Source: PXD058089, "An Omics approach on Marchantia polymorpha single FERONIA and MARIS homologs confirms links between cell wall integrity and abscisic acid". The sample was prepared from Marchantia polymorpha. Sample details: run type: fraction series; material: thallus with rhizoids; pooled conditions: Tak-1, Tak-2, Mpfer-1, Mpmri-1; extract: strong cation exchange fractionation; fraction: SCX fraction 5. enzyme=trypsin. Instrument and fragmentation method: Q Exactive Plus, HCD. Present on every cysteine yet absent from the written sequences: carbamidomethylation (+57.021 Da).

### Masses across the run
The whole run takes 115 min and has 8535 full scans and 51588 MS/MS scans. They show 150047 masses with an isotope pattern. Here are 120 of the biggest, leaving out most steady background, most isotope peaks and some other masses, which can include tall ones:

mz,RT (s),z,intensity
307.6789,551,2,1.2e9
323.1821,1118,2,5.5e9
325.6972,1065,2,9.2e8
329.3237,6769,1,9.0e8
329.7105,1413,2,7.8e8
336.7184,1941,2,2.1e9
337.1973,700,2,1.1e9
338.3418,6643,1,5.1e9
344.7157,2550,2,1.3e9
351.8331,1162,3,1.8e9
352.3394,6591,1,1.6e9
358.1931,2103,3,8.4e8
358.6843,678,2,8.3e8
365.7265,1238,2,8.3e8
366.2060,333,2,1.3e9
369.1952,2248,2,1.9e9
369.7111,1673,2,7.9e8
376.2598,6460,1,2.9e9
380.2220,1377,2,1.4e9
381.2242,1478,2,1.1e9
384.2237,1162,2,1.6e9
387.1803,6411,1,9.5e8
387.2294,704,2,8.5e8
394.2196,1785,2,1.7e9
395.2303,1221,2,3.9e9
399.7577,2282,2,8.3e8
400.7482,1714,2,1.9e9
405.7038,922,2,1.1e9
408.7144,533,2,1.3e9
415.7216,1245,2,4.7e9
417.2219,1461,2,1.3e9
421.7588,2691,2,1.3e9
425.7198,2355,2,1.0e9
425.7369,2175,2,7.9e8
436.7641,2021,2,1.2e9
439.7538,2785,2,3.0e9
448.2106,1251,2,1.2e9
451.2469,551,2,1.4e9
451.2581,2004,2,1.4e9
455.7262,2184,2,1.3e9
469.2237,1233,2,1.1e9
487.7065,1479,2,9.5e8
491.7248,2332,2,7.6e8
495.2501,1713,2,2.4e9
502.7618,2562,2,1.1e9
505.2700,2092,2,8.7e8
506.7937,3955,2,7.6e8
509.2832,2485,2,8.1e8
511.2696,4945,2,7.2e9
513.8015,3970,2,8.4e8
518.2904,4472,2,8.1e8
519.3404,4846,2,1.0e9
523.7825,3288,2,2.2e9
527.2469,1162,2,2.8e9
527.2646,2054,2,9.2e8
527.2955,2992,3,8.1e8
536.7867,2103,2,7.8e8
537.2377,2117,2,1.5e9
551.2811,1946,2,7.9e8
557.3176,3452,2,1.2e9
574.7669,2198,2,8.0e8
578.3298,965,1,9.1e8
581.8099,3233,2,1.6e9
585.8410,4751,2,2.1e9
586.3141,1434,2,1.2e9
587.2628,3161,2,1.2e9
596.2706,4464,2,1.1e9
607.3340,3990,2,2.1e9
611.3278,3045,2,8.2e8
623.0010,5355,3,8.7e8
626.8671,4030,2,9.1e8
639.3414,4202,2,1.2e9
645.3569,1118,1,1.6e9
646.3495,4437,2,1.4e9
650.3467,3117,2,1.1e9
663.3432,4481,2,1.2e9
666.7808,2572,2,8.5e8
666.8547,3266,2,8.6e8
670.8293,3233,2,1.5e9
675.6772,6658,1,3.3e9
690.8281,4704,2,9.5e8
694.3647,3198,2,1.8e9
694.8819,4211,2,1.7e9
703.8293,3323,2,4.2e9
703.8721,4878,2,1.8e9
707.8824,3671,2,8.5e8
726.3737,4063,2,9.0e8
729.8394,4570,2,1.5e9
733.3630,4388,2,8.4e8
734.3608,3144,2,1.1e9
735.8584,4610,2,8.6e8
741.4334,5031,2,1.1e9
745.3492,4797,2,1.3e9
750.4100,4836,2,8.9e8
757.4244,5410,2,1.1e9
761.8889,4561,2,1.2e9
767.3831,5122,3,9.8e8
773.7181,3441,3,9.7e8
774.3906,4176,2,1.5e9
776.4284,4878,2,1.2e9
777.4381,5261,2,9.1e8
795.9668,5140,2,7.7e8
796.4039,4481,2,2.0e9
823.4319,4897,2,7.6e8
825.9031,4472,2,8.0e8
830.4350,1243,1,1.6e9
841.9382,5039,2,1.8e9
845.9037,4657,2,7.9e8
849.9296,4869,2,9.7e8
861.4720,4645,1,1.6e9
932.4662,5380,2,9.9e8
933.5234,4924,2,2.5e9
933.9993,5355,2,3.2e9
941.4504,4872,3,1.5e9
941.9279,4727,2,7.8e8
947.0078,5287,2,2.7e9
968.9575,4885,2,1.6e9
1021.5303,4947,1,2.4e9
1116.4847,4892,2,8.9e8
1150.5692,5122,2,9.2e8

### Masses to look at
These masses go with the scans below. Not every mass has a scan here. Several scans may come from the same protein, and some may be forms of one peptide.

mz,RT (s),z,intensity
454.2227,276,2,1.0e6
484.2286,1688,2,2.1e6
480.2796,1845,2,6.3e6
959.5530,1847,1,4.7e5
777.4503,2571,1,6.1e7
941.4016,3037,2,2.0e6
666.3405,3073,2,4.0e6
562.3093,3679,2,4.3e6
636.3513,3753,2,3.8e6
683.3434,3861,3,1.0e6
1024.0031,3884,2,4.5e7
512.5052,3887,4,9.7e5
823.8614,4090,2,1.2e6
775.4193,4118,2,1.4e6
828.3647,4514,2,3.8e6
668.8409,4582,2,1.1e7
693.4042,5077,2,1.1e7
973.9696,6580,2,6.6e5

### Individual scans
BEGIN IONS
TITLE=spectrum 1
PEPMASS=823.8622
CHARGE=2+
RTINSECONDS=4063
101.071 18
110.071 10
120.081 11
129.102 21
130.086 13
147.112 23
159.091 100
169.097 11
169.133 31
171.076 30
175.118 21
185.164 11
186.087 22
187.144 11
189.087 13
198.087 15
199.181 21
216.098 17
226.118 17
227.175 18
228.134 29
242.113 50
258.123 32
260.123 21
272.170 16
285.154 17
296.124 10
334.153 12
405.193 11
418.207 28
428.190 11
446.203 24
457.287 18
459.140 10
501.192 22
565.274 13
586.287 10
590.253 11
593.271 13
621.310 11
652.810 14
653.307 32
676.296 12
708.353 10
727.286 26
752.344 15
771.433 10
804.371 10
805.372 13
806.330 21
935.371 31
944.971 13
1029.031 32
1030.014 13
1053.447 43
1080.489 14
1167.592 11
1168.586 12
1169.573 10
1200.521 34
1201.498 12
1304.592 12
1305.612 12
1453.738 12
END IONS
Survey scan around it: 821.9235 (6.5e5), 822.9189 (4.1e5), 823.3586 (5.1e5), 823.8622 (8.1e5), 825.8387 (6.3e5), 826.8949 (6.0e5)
Top hit: STAWFTQPPEHETD with an M+1 precursor [0.90]
Fragment ions:
m/z 101.071: Imm-Q
m/z 110.071: Imm-H
m/z 120.081: Imm-F
m/z 159.091: Imm-W
m/z 171.076: b2-H2O
m/z 189.087: b2
m/z 242.113: b3-H2O
m/z 260.123: b3
m/z 405.193: internal AWF
m/z 418.207: a4
m/z 428.190: b4-H2O
m/z 446.203: b4
m/z 501.192: y4
m/z 565.274: a5
m/z 590.253: internal PPEHE
m/z 593.271: b5
m/z 727.286: y6
m/z 804.371: b7-H2O
m/z 805.372: b7-H2O isotope
m/z 806.330: y7-H2O
m/z 935.371: y8-NH3
m/z 1053.447: y9
m/z 1200.521: y10

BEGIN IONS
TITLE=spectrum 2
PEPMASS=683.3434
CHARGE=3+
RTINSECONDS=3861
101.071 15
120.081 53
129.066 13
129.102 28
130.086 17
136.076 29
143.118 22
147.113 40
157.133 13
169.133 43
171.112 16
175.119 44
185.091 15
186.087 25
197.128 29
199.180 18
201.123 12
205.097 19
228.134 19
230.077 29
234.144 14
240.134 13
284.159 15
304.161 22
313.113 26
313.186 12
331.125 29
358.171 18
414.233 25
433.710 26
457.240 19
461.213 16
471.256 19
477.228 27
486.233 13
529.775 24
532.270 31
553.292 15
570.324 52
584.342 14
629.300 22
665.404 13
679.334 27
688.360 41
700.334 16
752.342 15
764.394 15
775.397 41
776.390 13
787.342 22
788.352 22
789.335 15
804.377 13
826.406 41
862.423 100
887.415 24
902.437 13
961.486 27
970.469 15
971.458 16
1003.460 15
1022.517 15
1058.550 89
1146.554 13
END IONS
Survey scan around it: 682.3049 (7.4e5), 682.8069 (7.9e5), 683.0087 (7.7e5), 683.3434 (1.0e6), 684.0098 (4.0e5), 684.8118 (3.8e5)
Top hit: FGANAPAATTSPVSSGVVEER with an M+1 precursor [0.99]
Fragment ions:
m/z 120.081: Imm-F
m/z 175.119: y1
m/z 205.097: b2
m/z 240.134: internal APA
m/z 284.159: internal SPV
m/z 304.161: y2
m/z 461.213: b5
m/z 529.775: y10^2+
m/z 532.270: y4
m/z 629.300: b7
m/z 688.360: y6
m/z 700.334: b8
m/z 775.397: y7
m/z 862.423: y8
m/z 902.437: b10
m/z 961.486: y9
m/z 971.458: b11-H2O
m/z 1058.550: y10

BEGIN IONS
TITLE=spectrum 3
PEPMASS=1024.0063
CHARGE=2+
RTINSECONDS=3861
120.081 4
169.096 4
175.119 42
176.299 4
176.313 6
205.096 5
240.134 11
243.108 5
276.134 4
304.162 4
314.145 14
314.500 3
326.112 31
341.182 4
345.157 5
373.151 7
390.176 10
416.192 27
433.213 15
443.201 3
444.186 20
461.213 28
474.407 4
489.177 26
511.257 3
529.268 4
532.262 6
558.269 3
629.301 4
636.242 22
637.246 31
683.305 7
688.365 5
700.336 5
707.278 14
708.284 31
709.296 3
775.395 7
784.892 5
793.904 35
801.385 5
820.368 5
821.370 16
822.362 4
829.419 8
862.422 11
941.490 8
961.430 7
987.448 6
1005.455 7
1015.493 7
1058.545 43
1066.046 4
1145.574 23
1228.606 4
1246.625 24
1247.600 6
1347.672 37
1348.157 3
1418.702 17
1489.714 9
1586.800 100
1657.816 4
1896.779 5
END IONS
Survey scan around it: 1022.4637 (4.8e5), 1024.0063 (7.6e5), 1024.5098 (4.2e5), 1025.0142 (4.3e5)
Top hit: FGANAPAATTSPVSSGVVEER [0.99]
Fragment ions:
m/z 120.081: Imm-F
m/z 169.096: internal AP
m/z 175.119: y1
m/z 205.096: b2
m/z 240.134: internal APA
m/z 243.108: internal GAN
m/z 276.134: b3
m/z 304.162: y2
m/z 314.145: internal GANA
m/z 341.182: internal PAAT
m/z 373.151: b4-NH3
m/z 390.176: b4
m/z 443.201: b5-H2O
m/z 444.186: b5-NH3
m/z 461.213: b5
m/z 558.269: b6
m/z 629.301: b7
m/z 683.305: b8-NH3
m/z 688.365: y6
m/z 700.336: b8
m/z 775.395: y7
m/z 784.892: y16-H2O^2+
m/z 793.904: y16^2+
m/z 801.385: b9
m/z 829.419: y17^2+
m/z 862.422: y8
m/z 1015.493: precursor-NH3^2+
m/z 1058.545: y10
m/z 1145.574: y11
m/z 1228.606: y12-H2O
m/z 1246.625: y12
m/z 1347.672: y13
m/z 1418.702: y14
m/z 1586.800: y16
m/z 1657.816: y17

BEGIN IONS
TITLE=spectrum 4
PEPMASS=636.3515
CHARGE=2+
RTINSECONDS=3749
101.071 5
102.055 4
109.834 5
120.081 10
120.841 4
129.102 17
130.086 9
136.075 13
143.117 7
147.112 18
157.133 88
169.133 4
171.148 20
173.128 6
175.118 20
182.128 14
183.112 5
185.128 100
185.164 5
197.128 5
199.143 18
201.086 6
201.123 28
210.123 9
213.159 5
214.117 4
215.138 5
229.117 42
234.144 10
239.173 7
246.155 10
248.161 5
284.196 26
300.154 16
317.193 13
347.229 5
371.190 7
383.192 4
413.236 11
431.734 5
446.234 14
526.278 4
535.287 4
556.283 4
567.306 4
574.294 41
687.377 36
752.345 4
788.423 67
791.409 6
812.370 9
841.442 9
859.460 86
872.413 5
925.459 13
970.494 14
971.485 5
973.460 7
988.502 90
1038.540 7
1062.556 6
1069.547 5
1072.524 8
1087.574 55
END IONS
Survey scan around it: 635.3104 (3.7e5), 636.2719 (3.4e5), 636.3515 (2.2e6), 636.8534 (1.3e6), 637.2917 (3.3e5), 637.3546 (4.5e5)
Top hit: AIVEATLQEAAR [0.99]
Fragment ions:
m/z 101.071: Imm-Q
m/z 102.055: Imm-E
m/z 157.133: a2
m/z 175.118: y1
m/z 185.128: b2
m/z 185.164: internal IV-CO
m/z 197.128: internal TL-H2O
m/z 201.086: internal EA
m/z 201.123: internal VE-CO
m/z 213.159: internal IV
m/z 215.138: internal TL
m/z 229.117: internal VE
m/z 246.155: y2
m/z 284.196: b3
m/z 300.154: internal VEA
m/z 317.193: y3
m/z 371.190: internal LQE
m/z 413.236: b4
m/z 446.234: y4
m/z 535.287: y10-H2O^2+
m/z 556.283: y5-H2O
m/z 574.294: y5
m/z 687.377: y6
m/z 788.423: y7
m/z 841.442: y8-H2O
m/z 859.460: y8
m/z 970.494: y9-H2O
m/z 971.485: y9-NH3
m/z 988.502: y9
m/z 1087.574: y10

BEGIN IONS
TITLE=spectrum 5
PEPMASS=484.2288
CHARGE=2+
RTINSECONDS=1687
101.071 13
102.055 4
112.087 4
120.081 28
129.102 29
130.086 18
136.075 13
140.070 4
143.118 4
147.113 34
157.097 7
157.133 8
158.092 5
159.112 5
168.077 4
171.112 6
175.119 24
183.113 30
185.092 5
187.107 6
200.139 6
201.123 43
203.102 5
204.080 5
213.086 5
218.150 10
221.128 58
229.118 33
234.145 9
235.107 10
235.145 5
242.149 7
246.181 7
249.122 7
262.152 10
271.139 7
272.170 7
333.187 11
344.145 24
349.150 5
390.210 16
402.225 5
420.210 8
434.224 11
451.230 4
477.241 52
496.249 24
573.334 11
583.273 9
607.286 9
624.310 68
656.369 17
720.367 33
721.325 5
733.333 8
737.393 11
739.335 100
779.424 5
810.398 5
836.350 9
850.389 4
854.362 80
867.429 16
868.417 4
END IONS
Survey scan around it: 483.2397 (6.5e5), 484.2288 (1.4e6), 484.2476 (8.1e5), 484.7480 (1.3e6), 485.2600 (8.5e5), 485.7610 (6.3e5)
Top hit: LDDFSQSR [0.99]
Fragment ions:
m/z 101.071: Imm-Q
m/z 112.087: Imm-R-NH3
m/z 120.081: Imm-F
m/z 158.092: y1-NH3
m/z 175.119: y1
m/z 201.123: a2
m/z 229.118: b2
m/z 235.107: internal FS
m/z 262.152: y2
m/z 344.145: b3
m/z 390.210: y3
m/z 477.241: y4
m/z 607.286: y5-NH3
m/z 624.310: y5
m/z 721.325: y6-H2O
m/z 739.335: y6
m/z 836.350: y7-H2O
m/z 854.362: y7

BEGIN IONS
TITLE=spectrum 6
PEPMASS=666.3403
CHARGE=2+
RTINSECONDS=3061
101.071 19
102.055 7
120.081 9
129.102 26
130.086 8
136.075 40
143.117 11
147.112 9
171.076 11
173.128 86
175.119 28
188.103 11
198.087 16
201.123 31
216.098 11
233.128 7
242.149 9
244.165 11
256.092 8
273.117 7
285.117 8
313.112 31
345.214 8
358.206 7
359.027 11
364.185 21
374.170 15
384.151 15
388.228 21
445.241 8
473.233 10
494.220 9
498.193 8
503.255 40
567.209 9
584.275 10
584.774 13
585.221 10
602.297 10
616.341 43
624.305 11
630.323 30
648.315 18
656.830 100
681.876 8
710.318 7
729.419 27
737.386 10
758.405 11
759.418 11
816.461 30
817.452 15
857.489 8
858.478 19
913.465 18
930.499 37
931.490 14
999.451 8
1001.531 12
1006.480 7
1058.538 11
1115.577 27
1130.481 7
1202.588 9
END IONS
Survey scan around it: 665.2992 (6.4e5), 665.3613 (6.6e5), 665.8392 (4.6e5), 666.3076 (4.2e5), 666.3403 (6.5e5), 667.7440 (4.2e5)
Top hit: QSGGANSLIDNVR with an M+1 precursor [0.99]
Fragment ions:
m/z 101.071: a1
m/z 173.128: internal SL-CO
m/z 175.119: y1
m/z 188.103: a2
m/z 198.087: b2-H2O
m/z 201.123: internal SL
m/z 216.098: b2
m/z 256.092: b3-NH3
m/z 273.117: b3
m/z 313.112: b4-NH3
m/z 384.151: b5-NH3
m/z 388.228: y3
m/z 498.193: b6-NH3
m/z 503.255: y4
m/z 585.221: b7-NH3
m/z 616.341: y5
m/z 656.830: precursor-H2O^2+
m/z 729.419: y6
m/z 816.461: y7
m/z 913.465: y8-NH3
m/z 930.499: y8
m/z 1001.531: y9
m/z 1115.577: y11

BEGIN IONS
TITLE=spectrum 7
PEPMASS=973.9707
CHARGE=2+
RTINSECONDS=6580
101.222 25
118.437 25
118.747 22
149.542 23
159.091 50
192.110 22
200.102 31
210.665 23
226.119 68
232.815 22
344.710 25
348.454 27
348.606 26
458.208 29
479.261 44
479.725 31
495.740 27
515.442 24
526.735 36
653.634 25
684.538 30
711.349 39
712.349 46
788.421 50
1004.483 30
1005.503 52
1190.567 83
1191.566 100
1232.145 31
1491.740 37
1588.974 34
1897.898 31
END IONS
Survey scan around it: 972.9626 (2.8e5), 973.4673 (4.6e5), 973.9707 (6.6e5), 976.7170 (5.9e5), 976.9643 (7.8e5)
Top hit: unknown

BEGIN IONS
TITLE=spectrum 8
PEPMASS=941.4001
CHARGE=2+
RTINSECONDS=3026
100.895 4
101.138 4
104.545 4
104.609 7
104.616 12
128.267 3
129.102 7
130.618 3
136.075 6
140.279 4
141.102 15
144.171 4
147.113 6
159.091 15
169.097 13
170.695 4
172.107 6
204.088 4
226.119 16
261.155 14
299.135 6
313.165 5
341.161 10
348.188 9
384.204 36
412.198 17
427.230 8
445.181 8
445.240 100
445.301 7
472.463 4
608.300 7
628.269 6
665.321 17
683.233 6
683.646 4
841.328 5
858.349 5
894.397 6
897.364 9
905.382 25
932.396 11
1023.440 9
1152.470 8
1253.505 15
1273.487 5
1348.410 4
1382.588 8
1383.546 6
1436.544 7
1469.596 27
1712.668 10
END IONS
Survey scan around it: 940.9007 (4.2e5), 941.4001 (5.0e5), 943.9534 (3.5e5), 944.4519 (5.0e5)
Top hit: APGWSETEENDGYPSGGK with an M+1 precursor [0.99]
Fragment ions:
m/z 129.102: y1-H2O
m/z 136.075: Imm-Y
m/z 141.102: a2
m/z 147.113: y1
m/z 159.091: Imm-W
m/z 169.097: b2
m/z 226.119: b3
m/z 261.155: y3
m/z 299.135: internal PSGG
m/z 341.161: internal PGW
m/z 348.188: y4
m/z 384.204: a4
m/z 412.198: b4
m/z 427.230: y5-H2O
m/z 445.240: y5
m/z 608.300: y6
m/z 628.269: b6
m/z 665.321: y7
m/z 858.349: b8
m/z 894.397: y9
m/z 905.382: y17^2+
m/z 932.396: precursor-NH3^2+
m/z 1023.440: y10
m/z 1152.470: y11
m/z 1253.505: y12
m/z 1273.487: b12
m/z 1382.588: y13
m/z 1436.544: b13
m/z 1469.596: y14

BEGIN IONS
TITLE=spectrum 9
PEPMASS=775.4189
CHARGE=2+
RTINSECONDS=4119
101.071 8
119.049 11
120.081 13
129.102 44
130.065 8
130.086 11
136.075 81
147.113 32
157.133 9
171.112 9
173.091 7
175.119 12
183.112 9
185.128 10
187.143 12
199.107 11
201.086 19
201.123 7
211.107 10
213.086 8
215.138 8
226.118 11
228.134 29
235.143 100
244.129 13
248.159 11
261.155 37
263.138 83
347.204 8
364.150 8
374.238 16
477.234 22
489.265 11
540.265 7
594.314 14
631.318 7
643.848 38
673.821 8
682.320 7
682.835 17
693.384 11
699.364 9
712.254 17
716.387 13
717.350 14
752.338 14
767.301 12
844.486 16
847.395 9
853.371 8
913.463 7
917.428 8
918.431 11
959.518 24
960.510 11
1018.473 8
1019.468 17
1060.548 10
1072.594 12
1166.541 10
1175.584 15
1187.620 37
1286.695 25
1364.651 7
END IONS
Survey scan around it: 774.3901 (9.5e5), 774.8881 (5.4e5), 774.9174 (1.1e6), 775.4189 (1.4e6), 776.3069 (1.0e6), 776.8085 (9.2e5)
Top hit: no confident match

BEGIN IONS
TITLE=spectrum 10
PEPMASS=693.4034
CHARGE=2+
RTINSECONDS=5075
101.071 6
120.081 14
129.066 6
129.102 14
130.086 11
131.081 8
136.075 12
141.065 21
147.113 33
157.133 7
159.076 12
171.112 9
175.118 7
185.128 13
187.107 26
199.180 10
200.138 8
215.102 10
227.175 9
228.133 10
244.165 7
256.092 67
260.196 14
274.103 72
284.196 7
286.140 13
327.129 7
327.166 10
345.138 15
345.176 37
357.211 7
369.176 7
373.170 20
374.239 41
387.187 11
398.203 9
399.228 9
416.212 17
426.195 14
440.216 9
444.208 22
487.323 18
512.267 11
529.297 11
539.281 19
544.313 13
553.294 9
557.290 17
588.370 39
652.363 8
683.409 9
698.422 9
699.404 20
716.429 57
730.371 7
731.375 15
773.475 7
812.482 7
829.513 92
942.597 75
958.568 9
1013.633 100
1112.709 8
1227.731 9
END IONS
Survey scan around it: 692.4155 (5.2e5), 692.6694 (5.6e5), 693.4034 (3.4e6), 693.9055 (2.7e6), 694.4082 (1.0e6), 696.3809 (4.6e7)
Top hit: GTDVALLQTLNIK [0.99]
Fragment ions:
m/z 101.071: Imm-Q
m/z 129.102: y1-H2O
m/z 130.086: y1-NH3
m/z 131.081: a2
m/z 141.065: b2-H2O
m/z 147.113: y1
m/z 157.133: internal AL-CO
m/z 159.076: b2
m/z 171.112: internal VA
m/z 185.128: internal AL
m/z 187.107: internal DV-CO
m/z 199.180: internal LL-CO
m/z 200.138: internal LN-CO
m/z 215.102: internal DV
m/z 227.175: internal LL
m/z 228.133: internal LN
m/z 256.092: b3-H2O
m/z 260.196: y2
m/z 274.103: b3
m/z 284.196: internal VAL
m/z 286.140: internal DVA
m/z 345.176: a4
m/z 357.211: y3-NH3
m/z 373.170: b4
m/z 374.239: y3
m/z 387.187: internal TDVA
m/z 416.212: a5
m/z 426.195: b5-H2O
m/z 444.208: b5
m/z 487.323: y4
m/z 529.297: a6
m/z 539.281: b6-H2O
m/z 557.290: b6
m/z 588.370: y5
m/z 652.363: b7-H2O
m/z 698.422: y6-H2O
m/z 699.404: y6-NH3
m/z 716.429: y6
m/z 812.482: y7-NH3
m/z 829.513: y7
m/z 942.597: y8
m/z 1013.633: y9
m/z 1112.709: y10
m/z 1227.731: y11

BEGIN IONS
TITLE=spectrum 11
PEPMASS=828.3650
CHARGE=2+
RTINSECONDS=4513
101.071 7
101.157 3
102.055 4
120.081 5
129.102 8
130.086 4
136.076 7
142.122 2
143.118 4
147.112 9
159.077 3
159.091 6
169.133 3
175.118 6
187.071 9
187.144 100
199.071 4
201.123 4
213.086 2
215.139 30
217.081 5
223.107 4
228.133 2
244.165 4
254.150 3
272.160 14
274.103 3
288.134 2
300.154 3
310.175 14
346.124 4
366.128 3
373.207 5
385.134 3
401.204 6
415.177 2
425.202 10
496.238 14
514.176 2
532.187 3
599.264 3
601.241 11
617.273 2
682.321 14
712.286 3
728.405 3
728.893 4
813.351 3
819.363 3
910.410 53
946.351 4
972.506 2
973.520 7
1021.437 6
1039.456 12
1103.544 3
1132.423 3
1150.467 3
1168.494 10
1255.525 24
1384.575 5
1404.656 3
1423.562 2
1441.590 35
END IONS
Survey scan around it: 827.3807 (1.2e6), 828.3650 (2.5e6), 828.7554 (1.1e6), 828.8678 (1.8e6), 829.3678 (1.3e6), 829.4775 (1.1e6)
Top hit: TLGESEEPMWADYK [0.99]
Fragment ions:
m/z 102.055: Imm-E
m/z 129.102: y1-H2O
m/z 130.086: y1-NH3
m/z 136.076: Imm-Y
m/z 147.112: y1
m/z 159.077: internal GE-CO
m/z 159.091: Imm-W
m/z 187.071: internal GE
m/z 187.144: a2
m/z 199.071: internal ES-H2O
m/z 215.139: b2
m/z 217.081: internal ES
m/z 244.165: a3
m/z 254.150: b3-H2O
m/z 272.160: b3
m/z 274.103: internal GES
m/z 300.154: internal LGE
m/z 310.175: y2
m/z 346.124: internal ESE
m/z 373.207: a4
m/z 401.204: b4
m/z 415.177: internal PMW
m/z 425.202: y3
m/z 496.238: y4
m/z 599.264: b6-H2O
m/z 601.241: internal PMWAD
m/z 617.273: b6
m/z 682.321: y5
m/z 813.351: y6
m/z 819.363: precursor-H2O^2+
m/z 910.410: y7
m/z 1021.437: y8-H2O
m/z 1039.456: y8
m/z 1168.494: y9
m/z 1255.525: y10
m/z 1384.575: y11
m/z 1441.590: y12

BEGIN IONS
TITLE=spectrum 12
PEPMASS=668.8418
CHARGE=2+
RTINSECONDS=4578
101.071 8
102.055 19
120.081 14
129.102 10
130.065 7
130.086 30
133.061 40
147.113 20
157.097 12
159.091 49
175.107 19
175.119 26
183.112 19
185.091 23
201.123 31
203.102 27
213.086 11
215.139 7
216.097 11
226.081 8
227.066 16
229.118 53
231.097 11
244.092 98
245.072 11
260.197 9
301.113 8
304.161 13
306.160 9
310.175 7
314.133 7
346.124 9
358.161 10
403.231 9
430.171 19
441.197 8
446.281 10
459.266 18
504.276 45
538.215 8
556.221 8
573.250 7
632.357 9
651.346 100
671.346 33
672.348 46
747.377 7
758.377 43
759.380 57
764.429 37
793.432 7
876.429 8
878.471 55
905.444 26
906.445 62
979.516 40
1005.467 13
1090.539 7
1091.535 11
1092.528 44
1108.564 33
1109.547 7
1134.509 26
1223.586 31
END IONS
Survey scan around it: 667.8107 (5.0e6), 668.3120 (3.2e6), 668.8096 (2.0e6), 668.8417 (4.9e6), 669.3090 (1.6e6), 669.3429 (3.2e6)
Top hit: LDETNLFTVER [0.99]
Fragment ions:
m/z 102.055: Imm-E
m/z 120.081: Imm-F
m/z 175.119: y1
m/z 201.123: a2
m/z 229.118: b2
m/z 304.161: y2
m/z 346.124: internal DET
m/z 358.161: b3
m/z 403.231: y3
m/z 441.197: b4-H2O
m/z 504.276: y4
m/z 556.221: b5-NH3
m/z 573.250: b5
m/z 651.346: y5
m/z 764.429: y6
m/z 878.471: y7
m/z 979.516: y8
m/z 1091.535: y9-NH3
m/z 1108.564: y9
m/z 1223.586: y10
Likely co-fragmented peptide: DQWFSPDINGR, 2+, precursor 667.81. Ions: b2 244.092, b3 430.171, y4 459.266, y6 671.346, y7 758.377, y8 905.444

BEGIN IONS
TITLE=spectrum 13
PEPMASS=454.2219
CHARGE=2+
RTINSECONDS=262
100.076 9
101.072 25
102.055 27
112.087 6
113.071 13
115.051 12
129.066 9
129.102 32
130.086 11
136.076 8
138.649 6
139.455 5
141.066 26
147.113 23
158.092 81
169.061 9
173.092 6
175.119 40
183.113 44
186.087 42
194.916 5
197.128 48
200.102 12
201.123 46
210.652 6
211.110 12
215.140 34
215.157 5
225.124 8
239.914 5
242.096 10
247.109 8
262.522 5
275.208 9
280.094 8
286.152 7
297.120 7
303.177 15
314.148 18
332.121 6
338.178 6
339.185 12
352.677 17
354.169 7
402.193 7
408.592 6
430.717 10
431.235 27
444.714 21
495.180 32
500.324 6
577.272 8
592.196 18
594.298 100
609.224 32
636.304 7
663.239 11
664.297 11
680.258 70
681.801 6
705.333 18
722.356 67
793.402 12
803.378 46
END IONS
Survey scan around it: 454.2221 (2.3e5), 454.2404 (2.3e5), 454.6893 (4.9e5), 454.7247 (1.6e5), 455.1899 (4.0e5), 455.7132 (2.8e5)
Top hit: NAQYQQR [0.99]
Fragment ions:
m/z 101.072: Imm-Q
m/z 112.087: Imm-R-NH3
m/z 136.076: Imm-Y
m/z 158.092: a2
m/z 169.061: b2-NH3
m/z 175.119: y1
m/z 186.087: b2
m/z 286.152: a3
m/z 297.120: b3-NH3
m/z 303.177: y2
m/z 314.148: b3
m/z 431.235: y3
m/z 577.272: y4-NH3
m/z 594.298: y4
m/z 705.333: y5-NH3
m/z 722.356: y5

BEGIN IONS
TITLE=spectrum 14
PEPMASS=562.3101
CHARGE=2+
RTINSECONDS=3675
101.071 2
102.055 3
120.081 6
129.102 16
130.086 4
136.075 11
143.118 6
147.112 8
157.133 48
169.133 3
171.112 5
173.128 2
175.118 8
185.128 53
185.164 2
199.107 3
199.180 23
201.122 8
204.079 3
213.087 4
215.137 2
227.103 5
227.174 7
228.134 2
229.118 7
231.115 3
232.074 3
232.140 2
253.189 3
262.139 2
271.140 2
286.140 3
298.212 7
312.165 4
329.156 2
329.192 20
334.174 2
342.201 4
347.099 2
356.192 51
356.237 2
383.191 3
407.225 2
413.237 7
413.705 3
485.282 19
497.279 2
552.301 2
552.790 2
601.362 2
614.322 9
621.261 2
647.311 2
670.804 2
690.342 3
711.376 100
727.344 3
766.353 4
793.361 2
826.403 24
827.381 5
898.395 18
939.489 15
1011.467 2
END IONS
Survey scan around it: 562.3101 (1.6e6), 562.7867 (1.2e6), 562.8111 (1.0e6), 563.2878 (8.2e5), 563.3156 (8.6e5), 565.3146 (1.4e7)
Top hit: ALLDPEGVPGR [0.99]
Fragment ions:
m/z 102.055: Imm-E
m/z 157.133: a2
m/z 175.118: y1
m/z 185.128: b2
m/z 199.107: internal PE-CO
m/z 199.180: internal LL-CO
m/z 201.122: internal LD-CO
m/z 213.087: internal DP
m/z 227.103: internal PE
m/z 227.174: internal LL
m/z 229.118: internal LD
m/z 232.140: y2
m/z 286.140: internal EGV
m/z 298.212: b3
m/z 312.165: y3-NH3
m/z 329.192: y3
m/z 342.201: internal LLD
m/z 356.192: y7^2+
m/z 383.191: internal PEGV
m/z 413.237: b4
m/z 413.705: y8^2+
m/z 485.282: y5
m/z 614.322: y6
m/z 711.376: y7
m/z 826.403: y8
m/z 939.489: y9

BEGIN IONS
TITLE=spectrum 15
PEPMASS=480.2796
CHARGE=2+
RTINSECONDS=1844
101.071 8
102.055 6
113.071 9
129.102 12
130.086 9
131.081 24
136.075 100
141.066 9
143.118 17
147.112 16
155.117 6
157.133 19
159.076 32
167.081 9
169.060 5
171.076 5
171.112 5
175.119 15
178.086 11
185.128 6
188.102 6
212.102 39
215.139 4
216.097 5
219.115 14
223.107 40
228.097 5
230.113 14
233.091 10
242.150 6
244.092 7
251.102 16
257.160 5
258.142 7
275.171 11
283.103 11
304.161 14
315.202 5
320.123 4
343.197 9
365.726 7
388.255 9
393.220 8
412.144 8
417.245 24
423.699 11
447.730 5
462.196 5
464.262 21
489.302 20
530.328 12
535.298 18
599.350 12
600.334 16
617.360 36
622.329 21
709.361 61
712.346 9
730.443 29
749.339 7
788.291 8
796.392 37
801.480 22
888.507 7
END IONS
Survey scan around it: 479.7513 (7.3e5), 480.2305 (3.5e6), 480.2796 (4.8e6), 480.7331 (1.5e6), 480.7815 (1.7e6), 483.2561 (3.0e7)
Top hit: ASAIQTLQK [0.99]
Fragment ions:
m/z 101.071: Imm-Q
m/z 129.102: y1-H2O
m/z 130.086: y1-NH3
m/z 131.081: a2
m/z 141.066: b2-H2O
m/z 147.112: y1
m/z 159.076: b2
m/z 212.102: b3-H2O
m/z 230.113: b3
m/z 257.160: y2-H2O
m/z 258.142: y2-NH3
m/z 275.171: y2
m/z 315.202: a4
m/z 343.197: b4
m/z 365.726: y6^2+
m/z 388.255: y3
m/z 489.302: y4
m/z 599.350: y5-H2O
m/z 600.334: y5-NH3
m/z 617.360: y5
m/z 730.443: y6
m/z 801.480: y7
m/z 888.507: y8

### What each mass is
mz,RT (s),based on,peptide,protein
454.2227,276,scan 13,NAQYQQR,BAR domain-containing protein (A0A176W0Q8)
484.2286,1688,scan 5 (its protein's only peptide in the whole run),LDDFSQSR,Uncharacterized protein (A0A176WJA8) (rests on one peptide)
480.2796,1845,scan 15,ASAIQTLQK,Uncharacterized protein (A0A176W1T2)
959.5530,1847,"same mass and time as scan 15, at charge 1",ASAIQTLQK,Uncharacterized protein (A0A176W1T2)
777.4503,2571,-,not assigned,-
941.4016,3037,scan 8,APGWSETEENDGYPSGGK with an M+1 precursor,Uncharacterized protein (A0A176W1T2)
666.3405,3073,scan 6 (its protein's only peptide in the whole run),QSGGANSLIDNVR with an M+1 precursor,Uncharacterized protein (A0A176WJA8) (rests on one peptide)
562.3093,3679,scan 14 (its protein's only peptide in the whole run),ALLDPEGVPGR,Peptidase M28 domain-containing protein (A0A176W6Q3) (rests on one peptide)
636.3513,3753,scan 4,AIVEATLQEAAR,Uncharacterized protein (A0A176W1T2)
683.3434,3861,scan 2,FGANAPAATTSPVSSGVVEER with an M+1 precursor,Uncharacterized protein (A0A176W1T2)
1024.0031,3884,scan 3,FGANAPAATTSPVSSGVVEER,Uncharacterized protein (A0A176W1T2)
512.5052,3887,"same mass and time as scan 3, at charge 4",FGANAPAATTSPVSSGVVEER,Uncharacterized protein (A0A176W1T2)
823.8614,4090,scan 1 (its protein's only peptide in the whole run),STAWFTQPPEHETD with an M+1 precursor,Uncharacterized protein (A0A176WJA8) (rests on one peptide)
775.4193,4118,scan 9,not assigned,-
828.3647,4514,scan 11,TLGESEEPMWADYK,Uncharacterized protein (A0A176WLA1)
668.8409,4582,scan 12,LDETNLFTVER,Uncharacterized protein (A0A176WLA1)
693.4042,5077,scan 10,GTDVALLQTLNIK,Uncharacterized protein (A0A176WLA1)
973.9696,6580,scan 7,not assigned,-

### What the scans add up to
- Scans 1, 5 and 6: 3 peptides of Uncharacterized protein (AXG93_107s1260, A0A176WJA8). These scans cover residues 68-75, 150-162 and 245-258 of its 258 residues.
- Scans 2, 3, 4, 8 and 15: 4 peptides of Uncharacterized protein (AXG93_815s1060, A0A176W1T2). These scans cover residues 627-635, 704-721, 765-785 and 869-880 of its 934 residues.
- Scans 10, 11 and 12: 3 peptides of Uncharacterized protein (AXG93_1193s1160, A0A176WLA1). These scans cover residues 131-143 and 151-175 of its 422 residues.